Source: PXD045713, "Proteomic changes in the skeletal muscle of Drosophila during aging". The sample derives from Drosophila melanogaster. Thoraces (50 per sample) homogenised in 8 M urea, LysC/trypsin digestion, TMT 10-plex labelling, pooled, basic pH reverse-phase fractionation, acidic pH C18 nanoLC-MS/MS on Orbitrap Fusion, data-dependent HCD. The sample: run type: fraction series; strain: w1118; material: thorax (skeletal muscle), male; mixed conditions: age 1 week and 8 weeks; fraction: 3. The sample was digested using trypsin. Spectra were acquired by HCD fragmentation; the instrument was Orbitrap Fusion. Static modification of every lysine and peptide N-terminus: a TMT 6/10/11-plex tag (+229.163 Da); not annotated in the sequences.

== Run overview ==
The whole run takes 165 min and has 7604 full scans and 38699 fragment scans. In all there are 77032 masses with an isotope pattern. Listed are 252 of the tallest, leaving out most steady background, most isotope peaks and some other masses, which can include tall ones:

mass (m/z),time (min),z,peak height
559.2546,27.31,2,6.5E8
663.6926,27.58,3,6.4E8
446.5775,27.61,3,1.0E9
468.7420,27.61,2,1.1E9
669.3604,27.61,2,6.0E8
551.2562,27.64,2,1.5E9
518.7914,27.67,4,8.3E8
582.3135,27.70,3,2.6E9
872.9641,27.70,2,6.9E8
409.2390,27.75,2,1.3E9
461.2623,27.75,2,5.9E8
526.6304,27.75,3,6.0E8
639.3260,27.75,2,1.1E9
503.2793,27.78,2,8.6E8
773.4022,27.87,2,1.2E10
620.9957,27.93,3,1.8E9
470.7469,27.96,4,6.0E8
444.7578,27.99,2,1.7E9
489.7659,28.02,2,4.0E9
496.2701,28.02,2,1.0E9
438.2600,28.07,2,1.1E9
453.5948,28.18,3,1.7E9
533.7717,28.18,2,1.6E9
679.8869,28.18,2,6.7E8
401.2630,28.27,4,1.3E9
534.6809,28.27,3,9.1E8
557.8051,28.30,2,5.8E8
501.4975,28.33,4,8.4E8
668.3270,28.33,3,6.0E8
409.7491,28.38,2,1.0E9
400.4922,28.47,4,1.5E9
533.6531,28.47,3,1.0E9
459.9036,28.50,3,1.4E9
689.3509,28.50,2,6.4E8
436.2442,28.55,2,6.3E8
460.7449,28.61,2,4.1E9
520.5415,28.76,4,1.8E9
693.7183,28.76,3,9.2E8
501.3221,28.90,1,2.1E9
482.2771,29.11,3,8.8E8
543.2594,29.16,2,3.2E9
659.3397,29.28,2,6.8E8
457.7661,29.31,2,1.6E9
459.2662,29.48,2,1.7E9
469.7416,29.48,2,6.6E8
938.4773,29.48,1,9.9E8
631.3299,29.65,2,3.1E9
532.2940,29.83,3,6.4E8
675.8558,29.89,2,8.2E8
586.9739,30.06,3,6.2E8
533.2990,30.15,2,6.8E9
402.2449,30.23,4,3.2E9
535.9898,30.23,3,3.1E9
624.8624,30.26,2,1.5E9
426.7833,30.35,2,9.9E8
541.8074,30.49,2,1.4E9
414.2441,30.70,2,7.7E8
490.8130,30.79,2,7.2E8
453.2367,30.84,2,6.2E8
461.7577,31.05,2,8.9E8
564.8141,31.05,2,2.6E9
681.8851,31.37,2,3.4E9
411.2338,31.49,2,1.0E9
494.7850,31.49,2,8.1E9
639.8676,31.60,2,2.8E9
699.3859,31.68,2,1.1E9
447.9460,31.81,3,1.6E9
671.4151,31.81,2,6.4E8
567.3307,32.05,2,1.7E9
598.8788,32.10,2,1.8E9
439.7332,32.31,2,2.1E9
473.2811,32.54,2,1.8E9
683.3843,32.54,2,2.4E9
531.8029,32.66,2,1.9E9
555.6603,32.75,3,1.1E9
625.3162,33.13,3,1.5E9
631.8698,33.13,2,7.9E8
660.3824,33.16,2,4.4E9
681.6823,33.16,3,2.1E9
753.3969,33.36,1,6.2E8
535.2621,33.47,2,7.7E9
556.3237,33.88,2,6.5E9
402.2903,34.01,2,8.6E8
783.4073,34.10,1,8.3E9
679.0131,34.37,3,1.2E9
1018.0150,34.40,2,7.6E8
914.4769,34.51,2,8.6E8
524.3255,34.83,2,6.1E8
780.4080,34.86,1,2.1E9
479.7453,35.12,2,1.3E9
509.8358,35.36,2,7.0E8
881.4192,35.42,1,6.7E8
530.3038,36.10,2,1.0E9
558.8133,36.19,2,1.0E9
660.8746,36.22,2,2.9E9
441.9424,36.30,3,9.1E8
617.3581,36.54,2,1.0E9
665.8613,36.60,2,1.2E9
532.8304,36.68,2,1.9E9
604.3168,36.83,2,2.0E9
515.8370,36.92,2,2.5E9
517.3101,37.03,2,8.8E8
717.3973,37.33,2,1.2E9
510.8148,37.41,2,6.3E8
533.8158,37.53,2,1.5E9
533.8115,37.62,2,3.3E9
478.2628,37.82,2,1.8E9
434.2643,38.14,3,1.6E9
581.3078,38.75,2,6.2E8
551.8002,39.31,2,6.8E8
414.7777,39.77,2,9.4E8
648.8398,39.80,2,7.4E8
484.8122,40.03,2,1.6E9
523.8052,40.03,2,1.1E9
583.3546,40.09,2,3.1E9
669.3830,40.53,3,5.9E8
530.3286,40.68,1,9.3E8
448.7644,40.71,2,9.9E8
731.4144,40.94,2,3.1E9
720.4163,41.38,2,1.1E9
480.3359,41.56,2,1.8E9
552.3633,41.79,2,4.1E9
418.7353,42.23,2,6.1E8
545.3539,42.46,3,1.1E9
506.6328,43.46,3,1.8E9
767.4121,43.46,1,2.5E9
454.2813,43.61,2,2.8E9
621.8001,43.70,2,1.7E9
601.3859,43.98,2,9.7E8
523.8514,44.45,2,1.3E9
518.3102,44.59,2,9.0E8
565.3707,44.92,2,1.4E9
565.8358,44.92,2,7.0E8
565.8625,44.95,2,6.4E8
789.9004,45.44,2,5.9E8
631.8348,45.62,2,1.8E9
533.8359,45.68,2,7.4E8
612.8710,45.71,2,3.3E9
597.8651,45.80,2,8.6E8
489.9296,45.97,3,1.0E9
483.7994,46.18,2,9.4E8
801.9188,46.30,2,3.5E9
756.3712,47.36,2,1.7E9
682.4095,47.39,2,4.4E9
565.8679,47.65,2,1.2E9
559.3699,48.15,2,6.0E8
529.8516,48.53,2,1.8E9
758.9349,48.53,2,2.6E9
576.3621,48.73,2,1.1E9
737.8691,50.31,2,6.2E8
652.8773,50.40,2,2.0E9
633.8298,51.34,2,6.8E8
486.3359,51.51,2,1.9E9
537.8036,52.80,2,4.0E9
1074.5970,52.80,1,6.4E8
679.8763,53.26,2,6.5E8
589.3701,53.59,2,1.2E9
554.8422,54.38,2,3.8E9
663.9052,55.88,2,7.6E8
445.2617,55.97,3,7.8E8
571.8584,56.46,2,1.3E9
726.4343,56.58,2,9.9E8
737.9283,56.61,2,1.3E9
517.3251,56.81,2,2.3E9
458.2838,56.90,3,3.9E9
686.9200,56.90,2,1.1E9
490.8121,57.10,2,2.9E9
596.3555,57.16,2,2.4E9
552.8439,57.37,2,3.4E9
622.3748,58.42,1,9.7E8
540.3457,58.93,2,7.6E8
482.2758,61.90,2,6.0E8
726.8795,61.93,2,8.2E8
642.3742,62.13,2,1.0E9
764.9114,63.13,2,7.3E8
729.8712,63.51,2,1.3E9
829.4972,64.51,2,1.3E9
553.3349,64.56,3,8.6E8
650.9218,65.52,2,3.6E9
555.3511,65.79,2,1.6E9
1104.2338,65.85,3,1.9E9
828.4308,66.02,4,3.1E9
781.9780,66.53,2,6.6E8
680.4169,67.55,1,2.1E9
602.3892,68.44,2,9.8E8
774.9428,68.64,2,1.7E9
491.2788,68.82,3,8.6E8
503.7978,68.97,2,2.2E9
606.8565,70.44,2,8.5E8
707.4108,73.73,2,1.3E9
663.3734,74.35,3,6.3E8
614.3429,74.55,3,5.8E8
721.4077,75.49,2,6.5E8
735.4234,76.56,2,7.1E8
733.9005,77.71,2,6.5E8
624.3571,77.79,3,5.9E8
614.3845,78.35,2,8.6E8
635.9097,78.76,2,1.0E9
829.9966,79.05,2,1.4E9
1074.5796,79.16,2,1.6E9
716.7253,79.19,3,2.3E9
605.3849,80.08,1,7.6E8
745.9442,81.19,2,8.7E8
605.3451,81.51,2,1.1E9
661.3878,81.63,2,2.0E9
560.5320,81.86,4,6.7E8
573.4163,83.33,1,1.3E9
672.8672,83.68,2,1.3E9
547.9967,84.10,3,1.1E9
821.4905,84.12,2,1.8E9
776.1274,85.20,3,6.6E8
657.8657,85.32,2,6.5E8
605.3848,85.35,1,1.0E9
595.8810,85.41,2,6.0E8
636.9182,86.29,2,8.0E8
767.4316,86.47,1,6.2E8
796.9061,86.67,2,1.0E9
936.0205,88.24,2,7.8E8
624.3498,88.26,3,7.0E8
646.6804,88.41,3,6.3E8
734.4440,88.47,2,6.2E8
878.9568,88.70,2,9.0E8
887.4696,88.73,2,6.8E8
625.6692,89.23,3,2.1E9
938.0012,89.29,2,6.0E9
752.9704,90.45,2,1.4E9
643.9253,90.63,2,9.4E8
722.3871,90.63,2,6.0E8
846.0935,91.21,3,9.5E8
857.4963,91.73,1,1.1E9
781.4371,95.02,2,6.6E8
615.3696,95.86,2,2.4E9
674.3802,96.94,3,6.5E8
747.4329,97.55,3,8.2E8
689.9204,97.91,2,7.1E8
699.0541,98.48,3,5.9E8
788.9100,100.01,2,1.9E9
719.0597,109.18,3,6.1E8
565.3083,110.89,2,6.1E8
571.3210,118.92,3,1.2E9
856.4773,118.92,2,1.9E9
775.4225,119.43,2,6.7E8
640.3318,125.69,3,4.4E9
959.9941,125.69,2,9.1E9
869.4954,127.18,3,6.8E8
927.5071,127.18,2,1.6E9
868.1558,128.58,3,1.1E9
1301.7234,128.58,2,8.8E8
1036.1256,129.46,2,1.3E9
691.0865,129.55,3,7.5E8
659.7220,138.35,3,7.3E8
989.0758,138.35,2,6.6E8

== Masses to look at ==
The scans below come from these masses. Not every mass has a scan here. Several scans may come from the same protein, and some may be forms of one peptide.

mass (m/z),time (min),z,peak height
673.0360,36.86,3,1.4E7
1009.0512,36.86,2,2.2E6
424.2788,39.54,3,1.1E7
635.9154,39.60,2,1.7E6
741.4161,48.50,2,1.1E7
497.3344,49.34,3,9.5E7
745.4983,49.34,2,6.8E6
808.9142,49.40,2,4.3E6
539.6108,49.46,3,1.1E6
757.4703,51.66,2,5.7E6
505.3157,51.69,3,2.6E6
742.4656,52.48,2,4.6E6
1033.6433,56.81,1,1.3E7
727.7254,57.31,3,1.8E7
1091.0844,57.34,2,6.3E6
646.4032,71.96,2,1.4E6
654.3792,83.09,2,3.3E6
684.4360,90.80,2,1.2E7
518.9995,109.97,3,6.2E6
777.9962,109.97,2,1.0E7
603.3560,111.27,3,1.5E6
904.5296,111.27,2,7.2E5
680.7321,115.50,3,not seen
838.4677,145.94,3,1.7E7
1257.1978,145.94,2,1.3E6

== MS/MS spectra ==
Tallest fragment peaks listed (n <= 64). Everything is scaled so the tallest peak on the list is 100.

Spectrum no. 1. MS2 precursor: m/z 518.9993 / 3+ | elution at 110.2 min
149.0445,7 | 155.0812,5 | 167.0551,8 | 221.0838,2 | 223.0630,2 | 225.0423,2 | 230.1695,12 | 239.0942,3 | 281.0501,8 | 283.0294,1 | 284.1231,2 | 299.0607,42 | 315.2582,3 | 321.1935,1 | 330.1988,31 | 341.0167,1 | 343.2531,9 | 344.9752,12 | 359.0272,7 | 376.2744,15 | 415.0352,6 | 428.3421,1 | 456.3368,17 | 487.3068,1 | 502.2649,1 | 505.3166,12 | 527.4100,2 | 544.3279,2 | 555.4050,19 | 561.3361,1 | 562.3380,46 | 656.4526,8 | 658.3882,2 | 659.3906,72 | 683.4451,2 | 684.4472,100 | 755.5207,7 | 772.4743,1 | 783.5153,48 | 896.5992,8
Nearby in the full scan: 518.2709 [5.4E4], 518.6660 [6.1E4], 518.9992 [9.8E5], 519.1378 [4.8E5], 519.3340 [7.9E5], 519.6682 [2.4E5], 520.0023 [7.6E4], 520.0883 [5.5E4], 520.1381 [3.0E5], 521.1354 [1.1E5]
Peptide: LLVEVLPGEK
Reliability: 0.99
Protein: GH03980p (Hf, Q9VIQ4)
What each peak is:
internal PG: 155.08
cleaved tag: 230.17
internal PGE: 284.12
a1: 315.26
y4-H2O++: 321.19
y4++: 330.20
b1: 343.25
y1: 376.27
a2: 428.34
b2: 456.34
y2-H2O: 487.31
y2: 505.32
a3: 527.41
y3-H2O: 544.33
b3: 555.41
y3: 562.34
a4: 656.45
y4: 659.39
b4: 684.45
a5: 755.52
y5: 772.47
b5: 783.52
b6: 896.60

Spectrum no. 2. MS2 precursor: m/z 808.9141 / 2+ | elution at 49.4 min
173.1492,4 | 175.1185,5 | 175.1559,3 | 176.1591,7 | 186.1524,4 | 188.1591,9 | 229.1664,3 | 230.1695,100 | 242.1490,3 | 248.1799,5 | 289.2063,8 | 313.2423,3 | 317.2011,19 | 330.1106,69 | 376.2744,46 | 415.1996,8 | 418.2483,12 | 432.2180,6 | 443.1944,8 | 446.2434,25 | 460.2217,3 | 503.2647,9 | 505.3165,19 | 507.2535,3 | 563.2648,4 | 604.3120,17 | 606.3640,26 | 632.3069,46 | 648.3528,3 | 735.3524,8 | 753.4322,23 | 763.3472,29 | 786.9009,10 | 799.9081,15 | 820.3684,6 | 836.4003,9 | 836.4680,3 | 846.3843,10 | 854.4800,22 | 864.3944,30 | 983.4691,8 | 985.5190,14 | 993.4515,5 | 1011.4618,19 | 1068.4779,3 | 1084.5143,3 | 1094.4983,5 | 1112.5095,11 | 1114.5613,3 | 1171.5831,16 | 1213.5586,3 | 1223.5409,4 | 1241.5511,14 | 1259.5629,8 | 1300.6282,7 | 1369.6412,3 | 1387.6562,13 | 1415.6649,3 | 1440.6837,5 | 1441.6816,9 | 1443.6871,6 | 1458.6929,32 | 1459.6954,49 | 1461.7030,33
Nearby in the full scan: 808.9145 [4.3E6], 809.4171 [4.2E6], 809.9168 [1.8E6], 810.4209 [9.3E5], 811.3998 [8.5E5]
Peptide: SEGEMTFTEK
Reliability: 0.99
Protein: SAXO downstream of blistered (Sdb, A1Z9M5)
What each peak is:
cleaved tag: 230.17
a1: 289.21
b1: 317.20
y1: 376.27
a2: 418.25
b2: 446.24
b3: 503.26
y2: 505.32
a4: 604.31
y3: 606.36
b4: 632.31
a5: 735.35
y4: 753.43
b5: 763.35
parent-H2O++: 799.91
a6: 836.40
y5-H2O: 836.47
b6-H2O: 846.38
y5: 854.48
b6: 864.39
a7: 983.47
y6: 985.52
b7-H2O: 993.45
b7: 1011.46
a8: 1084.51
b8-H2O: 1094.50
b8: 1112.51
y7: 1114.56
y8: 1171.58
a9: 1213.56
b9-H2O: 1223.54
b9: 1241.55
y9: 1300.63

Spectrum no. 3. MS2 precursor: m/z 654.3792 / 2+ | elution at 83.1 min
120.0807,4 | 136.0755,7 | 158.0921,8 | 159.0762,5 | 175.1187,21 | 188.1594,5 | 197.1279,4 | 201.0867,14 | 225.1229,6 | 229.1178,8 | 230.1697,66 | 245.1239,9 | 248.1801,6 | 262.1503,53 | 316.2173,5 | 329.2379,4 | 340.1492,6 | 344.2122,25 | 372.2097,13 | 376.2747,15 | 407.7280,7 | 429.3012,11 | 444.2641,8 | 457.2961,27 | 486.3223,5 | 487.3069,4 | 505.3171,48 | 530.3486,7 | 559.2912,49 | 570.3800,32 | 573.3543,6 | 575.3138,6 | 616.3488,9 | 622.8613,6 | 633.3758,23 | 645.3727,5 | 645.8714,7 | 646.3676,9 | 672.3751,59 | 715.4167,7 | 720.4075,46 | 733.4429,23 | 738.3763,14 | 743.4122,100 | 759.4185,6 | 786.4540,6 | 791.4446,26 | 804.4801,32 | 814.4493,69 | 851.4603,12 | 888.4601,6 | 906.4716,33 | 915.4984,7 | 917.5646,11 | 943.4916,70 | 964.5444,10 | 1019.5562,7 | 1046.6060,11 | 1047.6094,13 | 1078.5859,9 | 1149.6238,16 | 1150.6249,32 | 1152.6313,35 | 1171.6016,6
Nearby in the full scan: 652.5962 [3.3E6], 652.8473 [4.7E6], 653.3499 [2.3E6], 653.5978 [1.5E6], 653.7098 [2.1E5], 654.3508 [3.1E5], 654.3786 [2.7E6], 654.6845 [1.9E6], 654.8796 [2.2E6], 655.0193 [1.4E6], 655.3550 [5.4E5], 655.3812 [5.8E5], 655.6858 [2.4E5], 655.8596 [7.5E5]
Peptide: NLIYALESR
Reliability: 0.99
Protein: Dipeptidyl peptidase 3 (DppIII, Q9VHR8)
What each peak is:
imm. Y: 136.08
y1-NH3: 158.09
y1: 175.12
cleaved tag: 230.17
y2-NH3: 245.12
y2: 262.15
a1: 316.22
b1: 344.21
a2: 429.30
b2: 457.30
b3: 570.38
y5: 575.31
parent-H2O++: 645.37
parent-NH3++: 645.87
parent-NH3++ isotope: 646.37
b4: 733.44
y6: 738.38
b5: 804.48
y7: 851.46
b6: 917.56
y8: 964.54
b7: 1046.61
b7 isotope: 1047.61

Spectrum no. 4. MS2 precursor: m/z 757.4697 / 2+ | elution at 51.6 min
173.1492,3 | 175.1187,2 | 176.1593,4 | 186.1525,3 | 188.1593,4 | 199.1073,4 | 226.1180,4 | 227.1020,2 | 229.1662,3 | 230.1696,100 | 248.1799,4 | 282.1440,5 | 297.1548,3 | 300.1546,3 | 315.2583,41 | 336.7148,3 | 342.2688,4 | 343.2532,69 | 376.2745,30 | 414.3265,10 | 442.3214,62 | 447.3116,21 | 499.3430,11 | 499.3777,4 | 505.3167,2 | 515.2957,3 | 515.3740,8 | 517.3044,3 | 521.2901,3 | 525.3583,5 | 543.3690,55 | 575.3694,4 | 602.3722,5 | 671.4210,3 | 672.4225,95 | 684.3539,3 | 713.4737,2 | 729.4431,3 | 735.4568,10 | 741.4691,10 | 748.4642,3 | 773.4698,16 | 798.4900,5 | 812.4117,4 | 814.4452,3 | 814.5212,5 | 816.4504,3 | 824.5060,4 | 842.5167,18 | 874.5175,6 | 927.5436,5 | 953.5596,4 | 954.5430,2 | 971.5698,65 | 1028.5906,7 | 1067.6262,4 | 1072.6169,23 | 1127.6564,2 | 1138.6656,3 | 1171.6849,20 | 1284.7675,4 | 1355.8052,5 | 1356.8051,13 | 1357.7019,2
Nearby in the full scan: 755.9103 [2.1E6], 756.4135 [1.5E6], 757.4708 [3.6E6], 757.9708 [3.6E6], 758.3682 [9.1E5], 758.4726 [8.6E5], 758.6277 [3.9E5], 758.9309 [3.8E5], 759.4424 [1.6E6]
Peptide: IVTPTTPQAK
Reliability: 0.99
Protein: protein kinase C (Pkcdelta, Q9VYN1)
What each peak is:
internal TP: 199.11
internal PQ: 226.12
cleaved tag: 230.17
internal TPT-H2O: 282.14
internal PQA: 297.15
internal TPT: 300.15
a1: 315.26
b1: 343.25
y1: 376.27
a2: 414.33
b2: 442.32
y2: 447.31
a3: 515.37
b3-H2O: 525.36
b3: 543.37
y3: 575.37
y4: 672.42
a5: 713.47
b5: 741.47
parent-H2O++: 748.46
y5: 773.47
a6: 814.52
b6-H2O: 824.51
b6: 842.52
y6: 874.52
y7-H2O: 953.56
y7-NH3: 954.54
y7: 971.57
b8: 1067.63
y8: 1072.62
b9: 1138.67
y9: 1171.68

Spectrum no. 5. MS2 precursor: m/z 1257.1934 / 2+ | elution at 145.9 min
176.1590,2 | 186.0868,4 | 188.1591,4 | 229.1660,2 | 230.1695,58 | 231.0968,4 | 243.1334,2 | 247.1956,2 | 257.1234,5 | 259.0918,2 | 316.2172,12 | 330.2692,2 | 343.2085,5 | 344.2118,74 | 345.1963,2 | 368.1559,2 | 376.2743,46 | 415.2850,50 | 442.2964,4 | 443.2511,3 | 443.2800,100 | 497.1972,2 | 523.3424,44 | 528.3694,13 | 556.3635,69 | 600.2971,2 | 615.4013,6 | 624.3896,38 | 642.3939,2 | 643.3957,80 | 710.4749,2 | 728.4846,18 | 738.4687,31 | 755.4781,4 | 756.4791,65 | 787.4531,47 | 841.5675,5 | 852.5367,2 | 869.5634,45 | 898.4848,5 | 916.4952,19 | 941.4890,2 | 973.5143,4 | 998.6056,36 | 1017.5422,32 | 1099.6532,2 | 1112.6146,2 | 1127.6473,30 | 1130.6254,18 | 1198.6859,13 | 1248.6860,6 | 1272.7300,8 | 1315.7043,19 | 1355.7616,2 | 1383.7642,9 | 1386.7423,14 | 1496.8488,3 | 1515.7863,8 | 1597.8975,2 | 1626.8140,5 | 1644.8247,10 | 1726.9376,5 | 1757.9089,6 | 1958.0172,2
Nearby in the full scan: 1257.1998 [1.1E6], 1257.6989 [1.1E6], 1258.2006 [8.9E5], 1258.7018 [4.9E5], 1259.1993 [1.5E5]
Peptide: NVISLIEEAGQITEYTFK
Reliability: 0.99
Protein: Inositol-1-monophosphatase (CG17029, Q8MQN7)
What each peak is:
internal GQ: 186.09
cleaved tag: 230.17
internal TE: 231.10
internal IE: 243.13
internal AGQ: 257.12
internal EE: 259.09
a1: 316.22
b1: 344.21
y1: 376.27
a2: 415.29
internal SLIE: 443.25
b2: 443.28
y2: 523.34
a3: 528.37
b3: 556.36
a4: 615.40
y3: 624.39
b4: 643.40
a5: 728.48
b5-H2O: 738.47
b5: 756.48
y4: 787.45
a6: 841.57
b6-NH3: 852.54
b6: 869.56
y5-H2O: 898.48
y5: 916.50
b7: 998.61
y6: 1017.54
a8: 1099.65
y7-H2O: 1112.61
b8: 1127.65
y7: 1130.63
b9: 1198.69
parent-NH3++: 1248.69
y9: 1315.70
a11: 1355.76
b11: 1383.76
y10: 1386.74
b12: 1496.85
y11: 1515.79
b13: 1597.90
y12-H2O: 1626.81
y12: 1644.82
b14: 1726.94
y13: 1757.91
y15: 1958.02

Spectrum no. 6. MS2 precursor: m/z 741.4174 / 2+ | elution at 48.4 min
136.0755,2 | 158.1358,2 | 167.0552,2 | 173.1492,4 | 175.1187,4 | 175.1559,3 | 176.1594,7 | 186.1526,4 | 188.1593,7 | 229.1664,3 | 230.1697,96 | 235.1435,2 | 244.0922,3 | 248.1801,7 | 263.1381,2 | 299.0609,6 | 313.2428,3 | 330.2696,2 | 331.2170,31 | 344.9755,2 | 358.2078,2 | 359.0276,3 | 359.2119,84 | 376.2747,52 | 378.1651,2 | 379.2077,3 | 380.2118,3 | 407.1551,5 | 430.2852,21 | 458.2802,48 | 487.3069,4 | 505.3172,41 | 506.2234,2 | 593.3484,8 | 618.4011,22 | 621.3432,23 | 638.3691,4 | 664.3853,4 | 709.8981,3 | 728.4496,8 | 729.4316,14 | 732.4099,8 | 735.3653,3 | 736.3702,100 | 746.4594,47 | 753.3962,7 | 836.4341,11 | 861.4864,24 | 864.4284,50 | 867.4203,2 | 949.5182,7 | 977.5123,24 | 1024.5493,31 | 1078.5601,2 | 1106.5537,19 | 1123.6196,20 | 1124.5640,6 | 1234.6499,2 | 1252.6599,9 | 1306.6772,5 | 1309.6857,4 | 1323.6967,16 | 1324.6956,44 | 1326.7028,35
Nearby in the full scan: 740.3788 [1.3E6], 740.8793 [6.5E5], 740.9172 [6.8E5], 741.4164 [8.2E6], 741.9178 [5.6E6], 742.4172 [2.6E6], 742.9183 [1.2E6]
Peptide: EVYDQIEK
Reliability: 0.99
Protein: RE48687p (Dmel\CG13284, Q8IGQ3)
What each peak is:
imm. Y: 136.08
cleaved tag: 230.17
internal VY-CO: 235.14
internal DQ: 244.09
internal VY: 263.14
a1: 331.22
b1: 359.21
y1: 376.27
internal VYD: 378.17
internal YDQ: 407.16
a2: 430.29
b2: 458.28
y2-H2O: 487.31
y2: 505.32
internal VYDQ: 506.22
a3: 593.35
y3: 618.40
b3: 621.34
y4-H2O: 728.45
y4-NH3: 729.43
parent-H2O++: 732.41
b4: 736.37
y4: 746.46
a5: 836.43
y5: 861.49
b5: 864.43
a6: 949.52
b6: 977.51
y6: 1024.55
a7: 1078.56
b7: 1106.55
y7: 1123.62

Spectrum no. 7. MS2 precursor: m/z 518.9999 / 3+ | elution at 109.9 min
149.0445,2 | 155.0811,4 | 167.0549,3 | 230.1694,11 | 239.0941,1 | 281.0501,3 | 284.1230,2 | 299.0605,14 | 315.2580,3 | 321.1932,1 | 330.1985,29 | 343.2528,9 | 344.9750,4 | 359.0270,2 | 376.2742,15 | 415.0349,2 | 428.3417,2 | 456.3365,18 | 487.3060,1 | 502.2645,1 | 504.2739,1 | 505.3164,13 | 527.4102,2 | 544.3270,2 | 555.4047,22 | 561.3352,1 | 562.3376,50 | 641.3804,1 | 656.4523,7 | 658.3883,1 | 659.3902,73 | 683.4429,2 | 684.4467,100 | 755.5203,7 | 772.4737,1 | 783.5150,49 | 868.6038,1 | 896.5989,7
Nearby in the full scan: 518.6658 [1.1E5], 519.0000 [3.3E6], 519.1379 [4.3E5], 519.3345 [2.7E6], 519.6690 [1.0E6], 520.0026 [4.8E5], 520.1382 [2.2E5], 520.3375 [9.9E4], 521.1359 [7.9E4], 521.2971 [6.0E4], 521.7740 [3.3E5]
The same precursor as scan 1 and at about the same time. The peaks in common include scan 1's b5, b6, y1, y2, y3, y4, y4++ and y5.
Peptide: LLVEVLPGEK
Reliability: 0.99
Protein: GH03980p (Hf, Q9VIQ4)
What each peak is:
internal PG: 155.08
cleaved tag: 230.17
internal PGE: 284.12
a1: 315.26
y4-H2O++: 321.19
y4++: 330.20
b1: 343.25
y1: 376.27
a2: 428.34
b2: 456.34
y2-H2O: 487.31
y2: 505.32
a3: 527.41
y3-H2O: 544.33
b3: 555.40
y3: 562.34
y4-H2O: 641.38
a4: 656.45
y4: 659.39
b4: 684.45
a5: 755.52
y5: 772.47
b5: 783.52
a6: 868.60
b6: 896.60

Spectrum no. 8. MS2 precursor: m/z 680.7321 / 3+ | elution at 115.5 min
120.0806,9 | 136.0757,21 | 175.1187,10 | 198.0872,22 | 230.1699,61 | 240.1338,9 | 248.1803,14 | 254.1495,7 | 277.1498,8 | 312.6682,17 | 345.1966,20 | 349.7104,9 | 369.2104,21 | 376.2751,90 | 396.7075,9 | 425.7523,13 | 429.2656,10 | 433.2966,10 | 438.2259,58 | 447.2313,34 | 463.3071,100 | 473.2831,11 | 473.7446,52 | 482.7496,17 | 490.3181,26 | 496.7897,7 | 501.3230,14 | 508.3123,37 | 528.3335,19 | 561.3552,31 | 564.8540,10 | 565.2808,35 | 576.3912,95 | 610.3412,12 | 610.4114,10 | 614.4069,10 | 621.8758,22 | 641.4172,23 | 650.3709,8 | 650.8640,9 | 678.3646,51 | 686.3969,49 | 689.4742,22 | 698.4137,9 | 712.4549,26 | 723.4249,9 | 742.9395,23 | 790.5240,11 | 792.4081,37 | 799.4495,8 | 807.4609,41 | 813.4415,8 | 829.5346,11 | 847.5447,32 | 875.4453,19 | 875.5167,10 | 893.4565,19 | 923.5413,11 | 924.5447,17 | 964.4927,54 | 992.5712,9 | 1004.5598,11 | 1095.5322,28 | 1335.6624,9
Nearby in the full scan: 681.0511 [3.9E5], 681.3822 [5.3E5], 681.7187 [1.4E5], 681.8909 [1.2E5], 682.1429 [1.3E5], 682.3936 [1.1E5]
Peptide: QAVIAYEISLIHAAGVR
Reliability: 0.90
Protein: Inositol-1-monophosphatase (CG17029, Q8MQN7)
What each peak is:
imm. Y: 136.08
y1: 175.12
cleaved tag: 230.17
b2: 429.27
y5: 473.28
b3: 528.33
y6: 610.34
b4: 641.42
b5: 712.45
y7: 723.42
b6: 875.52
y9: 923.54
b7: 1004.56

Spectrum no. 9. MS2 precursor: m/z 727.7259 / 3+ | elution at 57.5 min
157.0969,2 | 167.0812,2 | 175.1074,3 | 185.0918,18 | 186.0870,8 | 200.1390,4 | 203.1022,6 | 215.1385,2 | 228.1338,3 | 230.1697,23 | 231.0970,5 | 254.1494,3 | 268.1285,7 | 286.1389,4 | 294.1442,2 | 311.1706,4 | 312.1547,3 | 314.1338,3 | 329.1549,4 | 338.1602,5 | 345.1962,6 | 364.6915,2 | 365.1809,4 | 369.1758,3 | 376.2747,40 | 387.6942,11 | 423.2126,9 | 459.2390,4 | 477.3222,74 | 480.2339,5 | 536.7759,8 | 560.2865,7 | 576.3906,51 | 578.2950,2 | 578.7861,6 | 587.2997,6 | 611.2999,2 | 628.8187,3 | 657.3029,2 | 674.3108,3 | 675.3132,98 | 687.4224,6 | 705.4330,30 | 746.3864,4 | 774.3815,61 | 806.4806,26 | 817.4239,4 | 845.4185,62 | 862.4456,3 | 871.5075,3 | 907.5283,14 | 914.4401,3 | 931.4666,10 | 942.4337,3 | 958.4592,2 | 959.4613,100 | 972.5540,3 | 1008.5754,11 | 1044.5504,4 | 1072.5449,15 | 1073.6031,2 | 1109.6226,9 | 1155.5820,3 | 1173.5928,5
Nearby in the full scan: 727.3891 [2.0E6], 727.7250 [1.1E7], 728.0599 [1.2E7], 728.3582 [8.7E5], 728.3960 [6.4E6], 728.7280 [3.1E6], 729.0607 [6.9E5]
Peptide: DNTDVANITTTTEVTK
Reliability: 0.99
Protein: SAXO downstream of blistered (Sdb, A1Z9M5)
What each peak is:
internal TT-CO: 175.11
internal TT-H2O: 185.09
internal AN: 186.09
internal NI-CO: 200.14
internal TT: 203.10
internal IT: 215.14
internal NI: 228.13
cleaved tag: 230.17
internal TE: 231.10
internal DVA: 286.14
b1: 345.20
y1: 376.27
b2: 459.24
y2: 477.32
b3: 560.29
y3: 576.39
b4-H2O: 657.30
b4: 675.31
y4-H2O: 687.42
y4: 705.43
a5: 746.39
b5: 774.38
y5: 806.48
a6: 817.42
b6: 845.42
y6: 907.53
a7: 931.47
b7-NH3: 942.43
b7: 959.46
y7: 1008.58
a8: 1044.55
b8: 1072.54
y8: 1109.62
b9-H2O: 1155.58
b9: 1173.59

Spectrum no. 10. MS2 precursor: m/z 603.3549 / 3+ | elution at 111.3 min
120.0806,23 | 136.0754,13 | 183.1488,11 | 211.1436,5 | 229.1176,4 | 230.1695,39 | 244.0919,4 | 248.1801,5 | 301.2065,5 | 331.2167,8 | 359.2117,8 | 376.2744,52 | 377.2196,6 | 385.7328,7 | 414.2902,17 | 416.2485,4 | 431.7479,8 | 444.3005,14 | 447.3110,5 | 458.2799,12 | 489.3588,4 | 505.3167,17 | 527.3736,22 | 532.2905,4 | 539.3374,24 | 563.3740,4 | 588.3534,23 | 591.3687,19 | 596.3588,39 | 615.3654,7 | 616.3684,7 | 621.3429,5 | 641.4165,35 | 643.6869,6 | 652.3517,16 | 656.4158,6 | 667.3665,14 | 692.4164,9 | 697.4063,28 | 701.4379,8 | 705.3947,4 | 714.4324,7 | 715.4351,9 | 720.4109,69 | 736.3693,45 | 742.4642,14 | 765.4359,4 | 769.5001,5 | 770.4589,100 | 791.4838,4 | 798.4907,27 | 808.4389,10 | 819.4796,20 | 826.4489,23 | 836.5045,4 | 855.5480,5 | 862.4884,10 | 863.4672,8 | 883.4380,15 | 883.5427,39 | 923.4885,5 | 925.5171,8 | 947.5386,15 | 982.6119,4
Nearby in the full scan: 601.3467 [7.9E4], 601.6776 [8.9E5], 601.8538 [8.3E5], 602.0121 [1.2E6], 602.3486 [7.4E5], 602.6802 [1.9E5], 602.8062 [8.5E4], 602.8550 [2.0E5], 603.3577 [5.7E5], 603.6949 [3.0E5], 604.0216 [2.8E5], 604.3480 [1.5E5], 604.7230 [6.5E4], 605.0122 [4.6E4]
Peptide: ALLNELVETGYK
Reliability: 0.99
Protein: GH06023p (Rpp30, Q9VPM0)
What each peak is:
imm. Y: 136.08
internal VE: 229.12
cleaved tag: 230.17
internal NE: 244.09
b1: 301.21
y1: 376.27
b2: 414.29
b3: 527.37
y2: 539.34
y3: 596.36
b4: 641.42
y4: 697.41
a5: 742.46
b5: 770.46
y5-H2O: 808.44
y5: 826.45
a6: 855.55
b6: 883.54
y6: 925.52
b7: 982.61

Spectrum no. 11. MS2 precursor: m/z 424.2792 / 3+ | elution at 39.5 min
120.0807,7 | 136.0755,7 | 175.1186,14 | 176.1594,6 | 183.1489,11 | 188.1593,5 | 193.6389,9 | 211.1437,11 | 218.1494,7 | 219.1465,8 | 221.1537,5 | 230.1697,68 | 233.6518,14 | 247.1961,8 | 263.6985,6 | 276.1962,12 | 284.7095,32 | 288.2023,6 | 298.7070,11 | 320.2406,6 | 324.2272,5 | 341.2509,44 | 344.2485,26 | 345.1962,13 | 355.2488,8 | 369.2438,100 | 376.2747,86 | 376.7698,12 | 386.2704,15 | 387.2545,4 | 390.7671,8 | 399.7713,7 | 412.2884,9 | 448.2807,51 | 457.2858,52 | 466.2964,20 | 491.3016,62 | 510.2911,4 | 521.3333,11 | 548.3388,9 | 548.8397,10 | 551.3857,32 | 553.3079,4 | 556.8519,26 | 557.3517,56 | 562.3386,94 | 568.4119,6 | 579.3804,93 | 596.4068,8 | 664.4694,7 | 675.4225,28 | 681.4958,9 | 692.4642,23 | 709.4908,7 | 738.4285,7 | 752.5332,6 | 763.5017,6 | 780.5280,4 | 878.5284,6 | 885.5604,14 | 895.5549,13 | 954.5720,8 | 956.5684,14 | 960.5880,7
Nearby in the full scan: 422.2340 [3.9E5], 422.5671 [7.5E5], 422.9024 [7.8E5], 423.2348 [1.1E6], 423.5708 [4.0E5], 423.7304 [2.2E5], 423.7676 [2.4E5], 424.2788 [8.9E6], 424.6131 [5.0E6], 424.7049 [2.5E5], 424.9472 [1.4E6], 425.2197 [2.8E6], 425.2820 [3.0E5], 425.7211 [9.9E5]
Peptide: RPLLADK
Reliability: 0.98
Protein: RE23632p (Dmel\CG12746, Q8IGV3)
What each peak is:
internal PL-CO: 183.15
b1++: 193.64
internal PL: 211.14
cleaved tag: 230.17
b2-NH3++: 233.65
b3++: 298.71
internal PLL: 324.23
b4++: 355.25
y1: 376.27
b1: 386.27
b5++: 390.77
b6++: 448.28
b2-NH3: 466.30
y2: 491.30
internal PLLAD: 510.29
y3: 562.34
a3: 568.41
b3-NH3: 579.38
b3: 596.41
y4: 675.42
a4: 681.50
b4-NH3: 692.46
b4: 709.49
a5: 752.53
b5-NH3: 763.50
b5: 780.53
b6-NH3: 878.53
y6: 885.56
b6: 895.55

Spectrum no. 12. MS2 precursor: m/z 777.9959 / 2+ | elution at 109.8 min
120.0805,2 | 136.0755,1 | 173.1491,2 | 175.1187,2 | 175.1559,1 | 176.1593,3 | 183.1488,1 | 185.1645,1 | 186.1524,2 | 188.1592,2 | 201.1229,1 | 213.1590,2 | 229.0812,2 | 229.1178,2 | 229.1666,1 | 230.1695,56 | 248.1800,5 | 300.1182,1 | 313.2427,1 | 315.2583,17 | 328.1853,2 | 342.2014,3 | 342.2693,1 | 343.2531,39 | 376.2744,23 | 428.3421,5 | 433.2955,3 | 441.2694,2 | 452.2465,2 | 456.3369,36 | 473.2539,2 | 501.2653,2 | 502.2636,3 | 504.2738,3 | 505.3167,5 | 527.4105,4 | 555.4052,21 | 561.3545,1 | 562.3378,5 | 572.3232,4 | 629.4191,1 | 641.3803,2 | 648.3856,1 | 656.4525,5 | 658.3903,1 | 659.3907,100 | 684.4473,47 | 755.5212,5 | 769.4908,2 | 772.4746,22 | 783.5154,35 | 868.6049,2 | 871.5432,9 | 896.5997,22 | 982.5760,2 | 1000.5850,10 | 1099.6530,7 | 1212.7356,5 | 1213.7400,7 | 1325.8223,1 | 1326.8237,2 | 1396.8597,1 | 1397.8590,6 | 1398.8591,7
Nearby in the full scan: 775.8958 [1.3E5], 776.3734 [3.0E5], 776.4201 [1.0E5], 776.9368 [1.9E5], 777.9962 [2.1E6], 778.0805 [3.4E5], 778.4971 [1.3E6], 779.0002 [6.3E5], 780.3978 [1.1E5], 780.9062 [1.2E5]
The same neutral mass as scan 7, in a different charge state and at about the same time. Shared peaks include scan 7's b4, b5, b6, y1, y2, y3, y4 and y5.
Peptide: LLVEVLPGEK
Reliability: 0.99
Protein: GH03980p (Hf, Q9VIQ4)
What each peak is:
internal LV-CO: 185.16
internal VE-CO: 201.12
internal LV: 213.16
internal VE: 229.12
cleaved tag: 230.17
a1: 315.26
internal VEV: 328.19
internal LVE: 342.20
b1: 343.25
y1: 376.27
a2: 428.34
internal LVEV: 441.27
b2: 456.34
y2: 505.32
a3: 527.41
b3: 555.41
y3: 562.34
y4-H2O: 641.38
a4: 656.45
y4: 659.39
b4: 684.45
a5: 755.52
y5: 772.47
b5: 783.52
a6: 868.60
y6: 871.54
b6: 896.60
y7-H2O: 982.58
y7: 1000.59
y8: 1099.65
y9: 1212.74
y9 isotope: 1213.74

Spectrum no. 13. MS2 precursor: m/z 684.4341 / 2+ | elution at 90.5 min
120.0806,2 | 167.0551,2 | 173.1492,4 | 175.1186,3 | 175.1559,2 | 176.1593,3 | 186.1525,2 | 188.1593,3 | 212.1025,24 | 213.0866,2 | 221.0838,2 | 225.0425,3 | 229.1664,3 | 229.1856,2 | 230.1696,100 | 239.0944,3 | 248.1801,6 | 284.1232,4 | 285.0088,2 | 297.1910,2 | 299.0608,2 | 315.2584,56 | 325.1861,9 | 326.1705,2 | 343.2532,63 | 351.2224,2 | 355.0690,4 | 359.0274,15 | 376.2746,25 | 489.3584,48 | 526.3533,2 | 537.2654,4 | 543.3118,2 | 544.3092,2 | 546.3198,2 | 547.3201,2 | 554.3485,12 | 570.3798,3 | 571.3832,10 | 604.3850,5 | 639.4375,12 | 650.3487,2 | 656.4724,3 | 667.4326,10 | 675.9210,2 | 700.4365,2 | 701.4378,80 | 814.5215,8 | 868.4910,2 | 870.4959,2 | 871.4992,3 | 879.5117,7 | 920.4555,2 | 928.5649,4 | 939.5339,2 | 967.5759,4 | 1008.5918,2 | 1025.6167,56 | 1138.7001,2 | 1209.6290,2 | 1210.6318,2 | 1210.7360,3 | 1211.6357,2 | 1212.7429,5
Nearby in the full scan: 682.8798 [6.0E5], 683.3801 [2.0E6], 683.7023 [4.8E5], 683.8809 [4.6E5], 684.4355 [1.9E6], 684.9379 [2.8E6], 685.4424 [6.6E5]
Peptide: IPNIPDIK
Reliability: 0.99
Protein: Protein nervous wreck (nwk, X2JAU8)
What each peak is:
internal PN: 212.10
internal PD: 213.09
cleaved tag: 230.17
a1: 315.26
internal PNI: 325.19
internal IPD: 326.17
b1: 343.25
y4++: 351.22
y1: 376.27
y2: 489.36
a3: 526.35
internal PNIPD: 537.27
b3: 554.35
y3: 604.39
a4: 639.44
internal PNIPDI: 650.35
b4: 667.43
parent-NH3++: 675.92
y4: 701.44
y5: 814.52
b6: 879.51
y6: 928.56
y7-NH3: 1008.59
y7: 1025.62

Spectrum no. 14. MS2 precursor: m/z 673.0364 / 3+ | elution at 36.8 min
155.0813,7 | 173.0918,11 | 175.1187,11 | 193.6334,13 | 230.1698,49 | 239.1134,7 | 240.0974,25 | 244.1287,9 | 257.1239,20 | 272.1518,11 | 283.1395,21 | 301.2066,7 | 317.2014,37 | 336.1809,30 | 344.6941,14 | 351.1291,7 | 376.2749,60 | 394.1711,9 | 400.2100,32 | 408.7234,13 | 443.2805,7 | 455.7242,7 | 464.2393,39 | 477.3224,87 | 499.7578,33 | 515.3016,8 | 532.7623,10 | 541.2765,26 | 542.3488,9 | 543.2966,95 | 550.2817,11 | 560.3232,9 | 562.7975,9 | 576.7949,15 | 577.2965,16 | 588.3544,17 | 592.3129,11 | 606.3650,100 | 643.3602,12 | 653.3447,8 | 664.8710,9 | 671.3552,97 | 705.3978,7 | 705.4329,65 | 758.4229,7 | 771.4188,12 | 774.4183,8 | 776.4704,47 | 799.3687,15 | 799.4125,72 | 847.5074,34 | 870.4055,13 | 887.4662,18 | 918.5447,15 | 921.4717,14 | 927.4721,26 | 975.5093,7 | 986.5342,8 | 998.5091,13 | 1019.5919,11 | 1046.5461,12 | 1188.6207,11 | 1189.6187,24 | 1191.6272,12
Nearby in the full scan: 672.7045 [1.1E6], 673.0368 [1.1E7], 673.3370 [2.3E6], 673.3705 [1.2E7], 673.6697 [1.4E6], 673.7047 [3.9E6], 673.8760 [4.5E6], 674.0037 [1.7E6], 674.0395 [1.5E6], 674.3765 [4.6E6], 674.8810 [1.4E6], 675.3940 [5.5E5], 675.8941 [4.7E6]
Peptide: SPEQQQATAAAVETK
Reliability: 0.99
Protein: protein kinase C (Pkcdelta, Q9VYN1)
What each peak is:
internal AT-H2O: 155.08
internal AT: 173.09
cleaved tag: 230.17
internal ATA: 244.13
internal QQ: 257.12
b1: 317.20
y1: 376.27
y2: 477.32
a3: 515.30
b3: 543.30
y3-H2O: 588.35
y3: 606.37
a4: 643.36
b4-H2O: 653.34
y11-H2O++: 664.87
b4: 671.36
y4: 705.43
a5: 771.42
y5: 776.47
b5: 799.41
y6: 847.51
y7: 918.54
b6: 927.47
b7: 998.51
y8: 1019.59

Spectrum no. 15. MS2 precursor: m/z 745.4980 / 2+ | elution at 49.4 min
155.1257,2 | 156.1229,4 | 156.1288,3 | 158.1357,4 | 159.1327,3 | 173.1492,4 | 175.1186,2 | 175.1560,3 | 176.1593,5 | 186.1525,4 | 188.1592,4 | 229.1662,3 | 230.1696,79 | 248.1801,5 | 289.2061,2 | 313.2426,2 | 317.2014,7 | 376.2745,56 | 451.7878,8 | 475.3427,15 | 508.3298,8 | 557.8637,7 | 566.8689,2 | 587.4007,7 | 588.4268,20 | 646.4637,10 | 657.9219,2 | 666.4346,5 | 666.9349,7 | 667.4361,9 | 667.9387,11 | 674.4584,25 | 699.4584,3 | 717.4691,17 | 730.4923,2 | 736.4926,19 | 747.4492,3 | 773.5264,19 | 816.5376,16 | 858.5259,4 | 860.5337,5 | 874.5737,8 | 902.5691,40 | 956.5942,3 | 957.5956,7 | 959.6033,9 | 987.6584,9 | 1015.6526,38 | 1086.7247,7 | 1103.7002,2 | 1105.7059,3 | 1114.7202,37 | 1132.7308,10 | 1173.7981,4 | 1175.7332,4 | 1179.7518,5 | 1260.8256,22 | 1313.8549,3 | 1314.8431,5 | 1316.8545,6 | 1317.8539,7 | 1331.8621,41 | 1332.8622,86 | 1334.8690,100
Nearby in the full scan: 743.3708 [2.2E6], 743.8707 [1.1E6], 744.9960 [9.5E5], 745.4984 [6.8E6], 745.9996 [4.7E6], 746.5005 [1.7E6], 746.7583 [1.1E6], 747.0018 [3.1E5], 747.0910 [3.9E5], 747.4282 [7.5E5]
Peptide: SKVELVK
Reliability: 0.99
Protein: RH49505p (CG9471, Q8SWZ8)
What each peak is:
cleaved tag: 230.17
a1: 289.21
b1: 317.20
y1: 376.27
b4++: 451.79
y2: 475.34
b5++: 508.33
b6++: 557.86
y6++: 587.40
y3: 588.43
a2: 646.46
b2: 674.46
y4-H2O: 699.46
y4: 717.47
parent-H2O++: 736.49
b3: 773.53
y5: 816.54
a4: 874.57
b4: 902.57
a5: 987.66
b5: 1015.65
a6: 1086.72
b6: 1114.72
y6: 1173.80

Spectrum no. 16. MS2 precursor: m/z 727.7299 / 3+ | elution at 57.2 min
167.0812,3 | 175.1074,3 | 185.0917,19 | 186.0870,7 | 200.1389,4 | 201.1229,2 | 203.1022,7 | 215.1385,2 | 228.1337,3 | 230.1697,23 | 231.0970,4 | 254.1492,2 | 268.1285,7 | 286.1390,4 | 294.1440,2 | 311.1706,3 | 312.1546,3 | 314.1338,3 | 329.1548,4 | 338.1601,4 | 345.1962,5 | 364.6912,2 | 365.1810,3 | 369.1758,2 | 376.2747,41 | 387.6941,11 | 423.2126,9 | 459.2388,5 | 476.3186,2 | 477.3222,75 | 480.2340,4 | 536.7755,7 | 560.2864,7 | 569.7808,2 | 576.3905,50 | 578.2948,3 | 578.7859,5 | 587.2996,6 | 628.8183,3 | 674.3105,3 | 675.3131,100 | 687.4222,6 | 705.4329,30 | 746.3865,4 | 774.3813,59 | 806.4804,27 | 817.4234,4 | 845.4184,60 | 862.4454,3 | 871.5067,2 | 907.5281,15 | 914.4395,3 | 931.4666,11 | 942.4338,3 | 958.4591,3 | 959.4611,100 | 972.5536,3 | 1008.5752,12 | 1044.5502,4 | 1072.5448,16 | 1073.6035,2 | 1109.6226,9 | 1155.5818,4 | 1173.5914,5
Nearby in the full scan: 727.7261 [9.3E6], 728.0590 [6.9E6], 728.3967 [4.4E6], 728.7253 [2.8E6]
Same precursor as scan 9 and at about the same time. The peaks in common include scan 9's y1, y2, y3, y4, y5, y6, y7 and y8.
Peptide: DNTDVANITTTTEVTK
Reliability: 0.90
Protein: SAXO downstream of blistered (Sdb, A1Z9M5)
What each peak is:
internal TT-CO: 175.11
internal TT-H2O: 185.09
internal AN: 186.09
internal NI-CO: 200.14
internal VT: 201.12
internal TT: 203.10
internal IT: 215.14
internal NI: 228.13
cleaved tag: 230.17
internal TE: 231.10
internal DVA: 286.14
b1: 345.20
y1: 376.27
b2: 459.24
y2: 477.32
b3: 560.29
y3: 576.39
b4: 675.31
y4-H2O: 687.42
y4: 705.43
a5: 746.39
b5: 774.38
y5: 806.48
a6: 817.42
b6: 845.42
y6: 907.53
a7: 931.47
b7-NH3: 942.43
b7: 959.46
y7: 1008.58
a8: 1044.55
b8: 1072.54
y8: 1109.62
b9-H2O: 1155.58
b9: 1173.59

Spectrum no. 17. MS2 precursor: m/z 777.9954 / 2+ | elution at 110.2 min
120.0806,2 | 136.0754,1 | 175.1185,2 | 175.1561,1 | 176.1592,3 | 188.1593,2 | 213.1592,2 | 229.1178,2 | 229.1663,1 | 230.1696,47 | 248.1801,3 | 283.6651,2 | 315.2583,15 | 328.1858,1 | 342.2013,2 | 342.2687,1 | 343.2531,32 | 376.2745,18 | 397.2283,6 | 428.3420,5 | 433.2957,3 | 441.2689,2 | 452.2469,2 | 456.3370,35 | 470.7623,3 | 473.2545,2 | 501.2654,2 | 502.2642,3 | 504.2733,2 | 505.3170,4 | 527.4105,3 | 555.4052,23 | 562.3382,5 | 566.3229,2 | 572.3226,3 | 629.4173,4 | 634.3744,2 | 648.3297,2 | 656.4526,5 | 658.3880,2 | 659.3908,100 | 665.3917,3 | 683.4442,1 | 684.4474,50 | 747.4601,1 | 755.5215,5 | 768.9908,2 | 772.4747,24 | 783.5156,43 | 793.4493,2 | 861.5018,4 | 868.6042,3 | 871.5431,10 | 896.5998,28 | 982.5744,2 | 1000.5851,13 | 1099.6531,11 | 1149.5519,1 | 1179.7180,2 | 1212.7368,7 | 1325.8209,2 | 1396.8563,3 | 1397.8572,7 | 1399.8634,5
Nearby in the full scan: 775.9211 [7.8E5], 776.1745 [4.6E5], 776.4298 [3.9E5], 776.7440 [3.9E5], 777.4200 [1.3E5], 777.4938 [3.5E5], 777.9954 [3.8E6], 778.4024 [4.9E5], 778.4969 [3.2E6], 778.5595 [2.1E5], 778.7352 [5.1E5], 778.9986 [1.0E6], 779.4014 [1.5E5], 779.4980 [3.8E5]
The same neutral mass as scan 1, in a different charge state and at about the same time. Recurring here: scan 1's b4, b5, b6, y1, y2, y3, y4 and y5.
Peptide: LLVEVLPGEK
Reliability: 0.99
Protein: GH03980p (Hf, Q9VIQ4)
What each peak is:
internal LV: 213.16
internal VE: 229.12
cleaved tag: 230.17
a1: 315.26
internal VEV: 328.19
internal LVE: 342.20
b1: 343.25
y1: 376.27
a2: 428.34
internal LVEV: 441.27
b2: 456.34
y2: 505.32
a3: 527.41
b3: 555.41
y3: 562.34
a4: 656.45
y4: 659.39
b4: 684.45
a5: 755.52
parent-H2O++: 768.99
y5: 772.47
b5: 783.52
a6: 868.60
y6: 871.54
b6: 896.60
y7-H2O: 982.57
y7: 1000.59
y8: 1099.65
b9: 1179.72
y9: 1212.74

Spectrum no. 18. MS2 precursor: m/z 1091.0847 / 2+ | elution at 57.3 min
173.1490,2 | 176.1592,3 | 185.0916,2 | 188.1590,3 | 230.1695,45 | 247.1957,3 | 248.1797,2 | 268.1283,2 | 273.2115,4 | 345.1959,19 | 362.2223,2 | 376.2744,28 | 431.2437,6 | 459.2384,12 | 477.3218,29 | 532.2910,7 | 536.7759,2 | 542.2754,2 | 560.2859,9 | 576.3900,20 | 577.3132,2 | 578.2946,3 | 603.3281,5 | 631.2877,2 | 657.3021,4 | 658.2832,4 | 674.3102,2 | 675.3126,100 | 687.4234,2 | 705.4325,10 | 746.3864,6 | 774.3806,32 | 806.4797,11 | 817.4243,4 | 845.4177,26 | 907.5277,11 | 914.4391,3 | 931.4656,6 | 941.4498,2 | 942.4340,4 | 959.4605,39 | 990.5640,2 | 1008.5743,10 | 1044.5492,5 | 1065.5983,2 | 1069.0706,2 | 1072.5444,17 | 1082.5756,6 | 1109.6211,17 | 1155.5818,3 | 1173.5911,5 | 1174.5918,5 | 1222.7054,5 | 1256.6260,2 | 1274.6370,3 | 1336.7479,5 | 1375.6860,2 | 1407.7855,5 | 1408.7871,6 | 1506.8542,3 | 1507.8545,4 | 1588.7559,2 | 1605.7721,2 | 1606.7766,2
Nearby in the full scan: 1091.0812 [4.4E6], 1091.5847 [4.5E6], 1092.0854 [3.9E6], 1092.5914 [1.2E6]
Same neutral mass as scan 9, in a different charge state and at about the same time. Shared peaks include that scan's y1, y2, y3, y4, y5, y6, y7 and y8.
Peptide: DNTDVANITTTTEVTK
Reliability: 0.99
Protein: SAXO downstream of blistered (Sdb, A1Z9M5)
What each peak is:
cleaved tag: 230.17
b1: 345.20
y1: 376.27
a2: 431.24
b2: 459.24
y2: 477.32
a3: 532.29
b3-H2O: 542.28
b3: 560.29
y3: 576.39
b4-H2O: 657.30
b4-NH3: 658.28
b4: 675.31
y4-H2O: 687.42
y4: 705.43
a5: 746.39
b5: 774.38
y5: 806.48
a6: 817.42
b6: 845.42
y6: 907.53
a7: 931.47
b7-H2O: 941.45
b7-NH3: 942.43
b7: 959.46
y7-H2O: 990.56
y7: 1008.57
a8: 1044.55
b8: 1072.54
parent-NH3++: 1082.58
y8: 1109.62
b9-H2O: 1155.58
b9: 1173.59
b9 isotope: 1174.59
y9: 1222.71
b10-H2O: 1256.63
b10: 1274.64
y10: 1336.75
b11: 1375.69
y11: 1407.79
y11 isotope: 1408.79
y12: 1506.85
y12 isotope: 1507.85
b13-NH3: 1588.76
b13: 1605.77
b13 isotope: 1606.78

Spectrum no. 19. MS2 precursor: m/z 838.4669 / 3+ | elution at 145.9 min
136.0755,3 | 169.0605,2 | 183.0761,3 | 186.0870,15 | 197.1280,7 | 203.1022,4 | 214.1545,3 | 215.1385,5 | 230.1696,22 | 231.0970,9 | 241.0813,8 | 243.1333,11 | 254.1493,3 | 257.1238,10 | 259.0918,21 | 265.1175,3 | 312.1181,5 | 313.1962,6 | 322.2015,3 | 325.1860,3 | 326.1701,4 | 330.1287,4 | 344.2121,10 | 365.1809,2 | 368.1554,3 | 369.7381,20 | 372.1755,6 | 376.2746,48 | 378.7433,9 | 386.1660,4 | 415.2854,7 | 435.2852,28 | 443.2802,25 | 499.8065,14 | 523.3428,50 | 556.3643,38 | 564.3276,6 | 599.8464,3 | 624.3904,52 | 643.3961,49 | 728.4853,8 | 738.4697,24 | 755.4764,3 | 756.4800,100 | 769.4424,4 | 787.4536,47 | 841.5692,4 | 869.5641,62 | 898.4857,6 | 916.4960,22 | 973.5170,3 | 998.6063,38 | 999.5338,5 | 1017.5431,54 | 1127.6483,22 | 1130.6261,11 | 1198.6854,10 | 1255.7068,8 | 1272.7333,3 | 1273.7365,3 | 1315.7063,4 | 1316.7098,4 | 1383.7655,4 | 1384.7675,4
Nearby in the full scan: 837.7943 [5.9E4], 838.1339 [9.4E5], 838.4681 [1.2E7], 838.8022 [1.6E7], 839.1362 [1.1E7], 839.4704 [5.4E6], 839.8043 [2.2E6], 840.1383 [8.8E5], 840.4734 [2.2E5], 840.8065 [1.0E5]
The same neutral mass as scan 5, in a different charge state and at about the same time. Recurring here: that scan's y1, y2, y3, y4, y5, y6, y7 and y9.
Peptide: NVISLIEEAGQITEYTFK
Reliability: 0.99
Protein: Inositol-1-monophosphatase (CG17029, Q8MQN7)
What each peak is:
imm. Y: 136.08
internal GQ: 186.09
internal IT-H2O: 197.13
internal TE-CO: 203.10
internal IT: 215.14
cleaved tag: 230.17
internal TE: 231.10
internal EE-H2O: 241.08
internal IE: 243.13
internal AGQ: 257.12
internal EE: 259.09
internal YT: 265.12
internal EEA-H2O: 312.12
internal EEA: 330.13
b1: 344.21
internal IEE: 372.18
y1: 376.27
internal EAGQ: 386.17
a2: 415.29
b2: 443.28
y2: 523.34
b3: 556.36
y3: 624.39
b4: 643.40
a5: 728.49
b5-H2O: 738.47
b5: 756.48
y4-H2O: 769.44
y4: 787.45
a6: 841.57
b6: 869.56
y5-H2O: 898.49
y5: 916.50
b7: 998.61
y6-H2O: 999.53
y6: 1017.54
b8: 1127.65
y7: 1130.63
b9: 1198.69
b10: 1255.71
y9: 1315.71
y9 isotope: 1316.71
b11: 1383.77
b11 isotope: 1384.77

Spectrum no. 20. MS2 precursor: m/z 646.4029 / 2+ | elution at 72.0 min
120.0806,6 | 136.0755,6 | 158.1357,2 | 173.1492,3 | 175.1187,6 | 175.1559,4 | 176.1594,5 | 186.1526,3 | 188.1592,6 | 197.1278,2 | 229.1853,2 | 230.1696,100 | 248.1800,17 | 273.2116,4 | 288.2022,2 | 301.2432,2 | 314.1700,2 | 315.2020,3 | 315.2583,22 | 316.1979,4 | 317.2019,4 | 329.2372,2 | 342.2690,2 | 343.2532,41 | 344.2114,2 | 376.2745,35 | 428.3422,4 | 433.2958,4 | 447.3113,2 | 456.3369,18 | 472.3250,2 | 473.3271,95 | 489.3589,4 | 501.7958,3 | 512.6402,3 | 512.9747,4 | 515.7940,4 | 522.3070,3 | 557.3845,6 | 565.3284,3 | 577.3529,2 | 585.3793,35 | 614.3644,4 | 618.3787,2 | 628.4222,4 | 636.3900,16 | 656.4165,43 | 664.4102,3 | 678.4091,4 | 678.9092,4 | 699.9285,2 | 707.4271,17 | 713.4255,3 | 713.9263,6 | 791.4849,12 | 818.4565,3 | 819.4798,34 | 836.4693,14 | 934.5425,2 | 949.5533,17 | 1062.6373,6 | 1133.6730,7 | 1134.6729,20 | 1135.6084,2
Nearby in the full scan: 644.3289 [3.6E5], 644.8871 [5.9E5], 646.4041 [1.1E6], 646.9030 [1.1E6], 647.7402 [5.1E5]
Peptide: LLEAYPK
Reliability: 0.99
Protein: Malignant T-cell-amplified sequence 1 homolog (MCTS1, Q9W445)
What each peak is:
imm. Y: 136.08
cleaved tag: 230.17
internal LEA: 314.17
a1: 315.26
b1: 343.25
y1: 376.27
a2: 428.34
b2: 456.34
y2: 473.33
a3: 557.38
b3: 585.38
y3-H2O: 618.38
a4: 628.42
y3: 636.39
b4: 656.42
y4: 707.43
a5: 791.48
y5-H2O: 818.46
b5: 819.48
y5: 836.47
y6: 949.55

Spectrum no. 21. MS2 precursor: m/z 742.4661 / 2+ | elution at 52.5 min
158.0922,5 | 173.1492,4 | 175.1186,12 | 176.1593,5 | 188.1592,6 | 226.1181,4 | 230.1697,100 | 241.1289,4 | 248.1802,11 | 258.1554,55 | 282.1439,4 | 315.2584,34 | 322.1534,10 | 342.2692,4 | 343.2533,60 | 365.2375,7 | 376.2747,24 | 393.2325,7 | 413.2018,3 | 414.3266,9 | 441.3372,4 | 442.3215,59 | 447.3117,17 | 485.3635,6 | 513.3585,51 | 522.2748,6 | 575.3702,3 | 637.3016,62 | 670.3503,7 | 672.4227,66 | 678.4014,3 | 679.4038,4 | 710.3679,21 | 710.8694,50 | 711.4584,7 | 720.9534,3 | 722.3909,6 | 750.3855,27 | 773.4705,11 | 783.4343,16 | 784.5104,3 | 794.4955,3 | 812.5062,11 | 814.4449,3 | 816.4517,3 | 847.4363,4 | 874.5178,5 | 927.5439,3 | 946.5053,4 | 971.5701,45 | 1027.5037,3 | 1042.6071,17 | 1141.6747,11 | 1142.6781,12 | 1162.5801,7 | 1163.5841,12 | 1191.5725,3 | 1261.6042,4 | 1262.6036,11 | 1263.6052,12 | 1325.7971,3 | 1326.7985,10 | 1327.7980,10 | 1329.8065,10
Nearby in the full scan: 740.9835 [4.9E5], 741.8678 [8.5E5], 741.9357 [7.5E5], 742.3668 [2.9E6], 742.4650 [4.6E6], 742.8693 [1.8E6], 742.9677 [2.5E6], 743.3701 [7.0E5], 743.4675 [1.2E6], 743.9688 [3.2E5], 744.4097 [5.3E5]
Peptide: IVAPTTPQAK
Reliability: 0.99
Protein: protein kinase C (Pkcdelta, Q9VYN1)
What each peak is:
internal PQ: 226.12
cleaved tag: 230.17
a1: 315.26
b1: 343.25
y1: 376.27
a2: 414.33
b2: 442.32
y2: 447.31
a3: 485.36
b3: 513.36
y3: 575.37
y4: 672.42
b5: 711.46
y5: 773.47
a6: 784.51
b6-H2O: 794.50
b6: 812.51
y6: 874.52
y7: 971.57
y8: 1042.61
y9: 1141.67
y9 isotope: 1142.68

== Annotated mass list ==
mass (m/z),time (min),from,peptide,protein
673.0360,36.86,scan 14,SPEQQQATAAAVETK,Pkcdelta
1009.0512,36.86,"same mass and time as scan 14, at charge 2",SPEQQQATAAAVETK,Pkcdelta
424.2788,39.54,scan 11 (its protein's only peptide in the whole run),RPLLADK,RE23632p (Q8IGV3) (rests on one peptide)
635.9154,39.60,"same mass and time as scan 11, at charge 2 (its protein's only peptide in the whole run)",RPLLADK,RE23632p (Q8IGV3) (rests on one peptide)
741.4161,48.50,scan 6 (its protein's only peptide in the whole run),EVYDQIEK,RE48687p (Q8IGQ3) (rests on one peptide)
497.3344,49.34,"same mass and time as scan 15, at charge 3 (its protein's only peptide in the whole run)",SKVELVK,RH49505p (Q8SWZ8) (rests on one peptide)
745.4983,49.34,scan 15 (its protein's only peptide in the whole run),SKVELVK,RH49505p (Q8SWZ8) (rests on one peptide)
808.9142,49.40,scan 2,SEGEMTFTEK,Sdb
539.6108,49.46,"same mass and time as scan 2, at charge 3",SEGEMTFTEK,Sdb
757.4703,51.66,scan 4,IVTPTTPQAK,Pkcdelta
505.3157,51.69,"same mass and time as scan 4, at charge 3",IVTPTTPQAK,Pkcdelta
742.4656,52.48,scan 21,IVAPTTPQAK,Pkcdelta
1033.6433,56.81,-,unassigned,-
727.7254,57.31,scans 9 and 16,DNTDVANITTTTEVTK,Sdb
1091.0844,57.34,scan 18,DNTDVANITTTTEVTK,Sdb
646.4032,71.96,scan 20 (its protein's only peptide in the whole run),LLEAYPK,MCTS1 (rests on one peptide)
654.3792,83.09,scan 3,NLIYALESR,DppIII
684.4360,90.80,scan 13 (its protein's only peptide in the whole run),IPNIPDIK,nwk (rests on one peptide)
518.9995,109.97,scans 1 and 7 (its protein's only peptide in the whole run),LLVEVLPGEK,GH03980p (Q9VIQ4) (rests on one peptide)
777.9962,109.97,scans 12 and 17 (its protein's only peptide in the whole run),LLVEVLPGEK,GH03980p (Q9VIQ4) (rests on one peptide)
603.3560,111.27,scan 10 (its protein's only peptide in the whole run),ALLNELVETGYK,Rpp30 (rests on one peptide)
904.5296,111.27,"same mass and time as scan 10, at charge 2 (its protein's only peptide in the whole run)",ALLNELVETGYK,Rpp30 (rests on one peptide)
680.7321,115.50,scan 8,QAVIAYEISLIHAAGVR,Inositol-1-monophosphatase (Q8MQN7)
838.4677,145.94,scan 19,NVISLIEEAGQITEYTFK,Inositol-1-monophosphatase (Q8MQN7)
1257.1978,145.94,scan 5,NVISLIEEAGQITEYTFK,Inositol-1-monophosphatase (Q8MQN7)

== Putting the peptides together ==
- Scans 2, 9, 16 and 18: 2 peptides of SAXO downstream of blistered (Sdb, A1Z9M5). These scans cover residues 496-511 and 3270-3279 of its 4012 residues.
- Scans 4, 14 and 21: 3 peptides of protein kinase C (Pkcdelta, Q9VYN1). These scans cover residues 848-857, 870-879 and 1051-1065 of its 1894 residues.
- Scans 5, 8 and 19: 2 peptides of Inositol-1-monophosphatase (CG17029, Q8MQN7). These scans cover residues 175-191 and 279-296 of its 296 residues.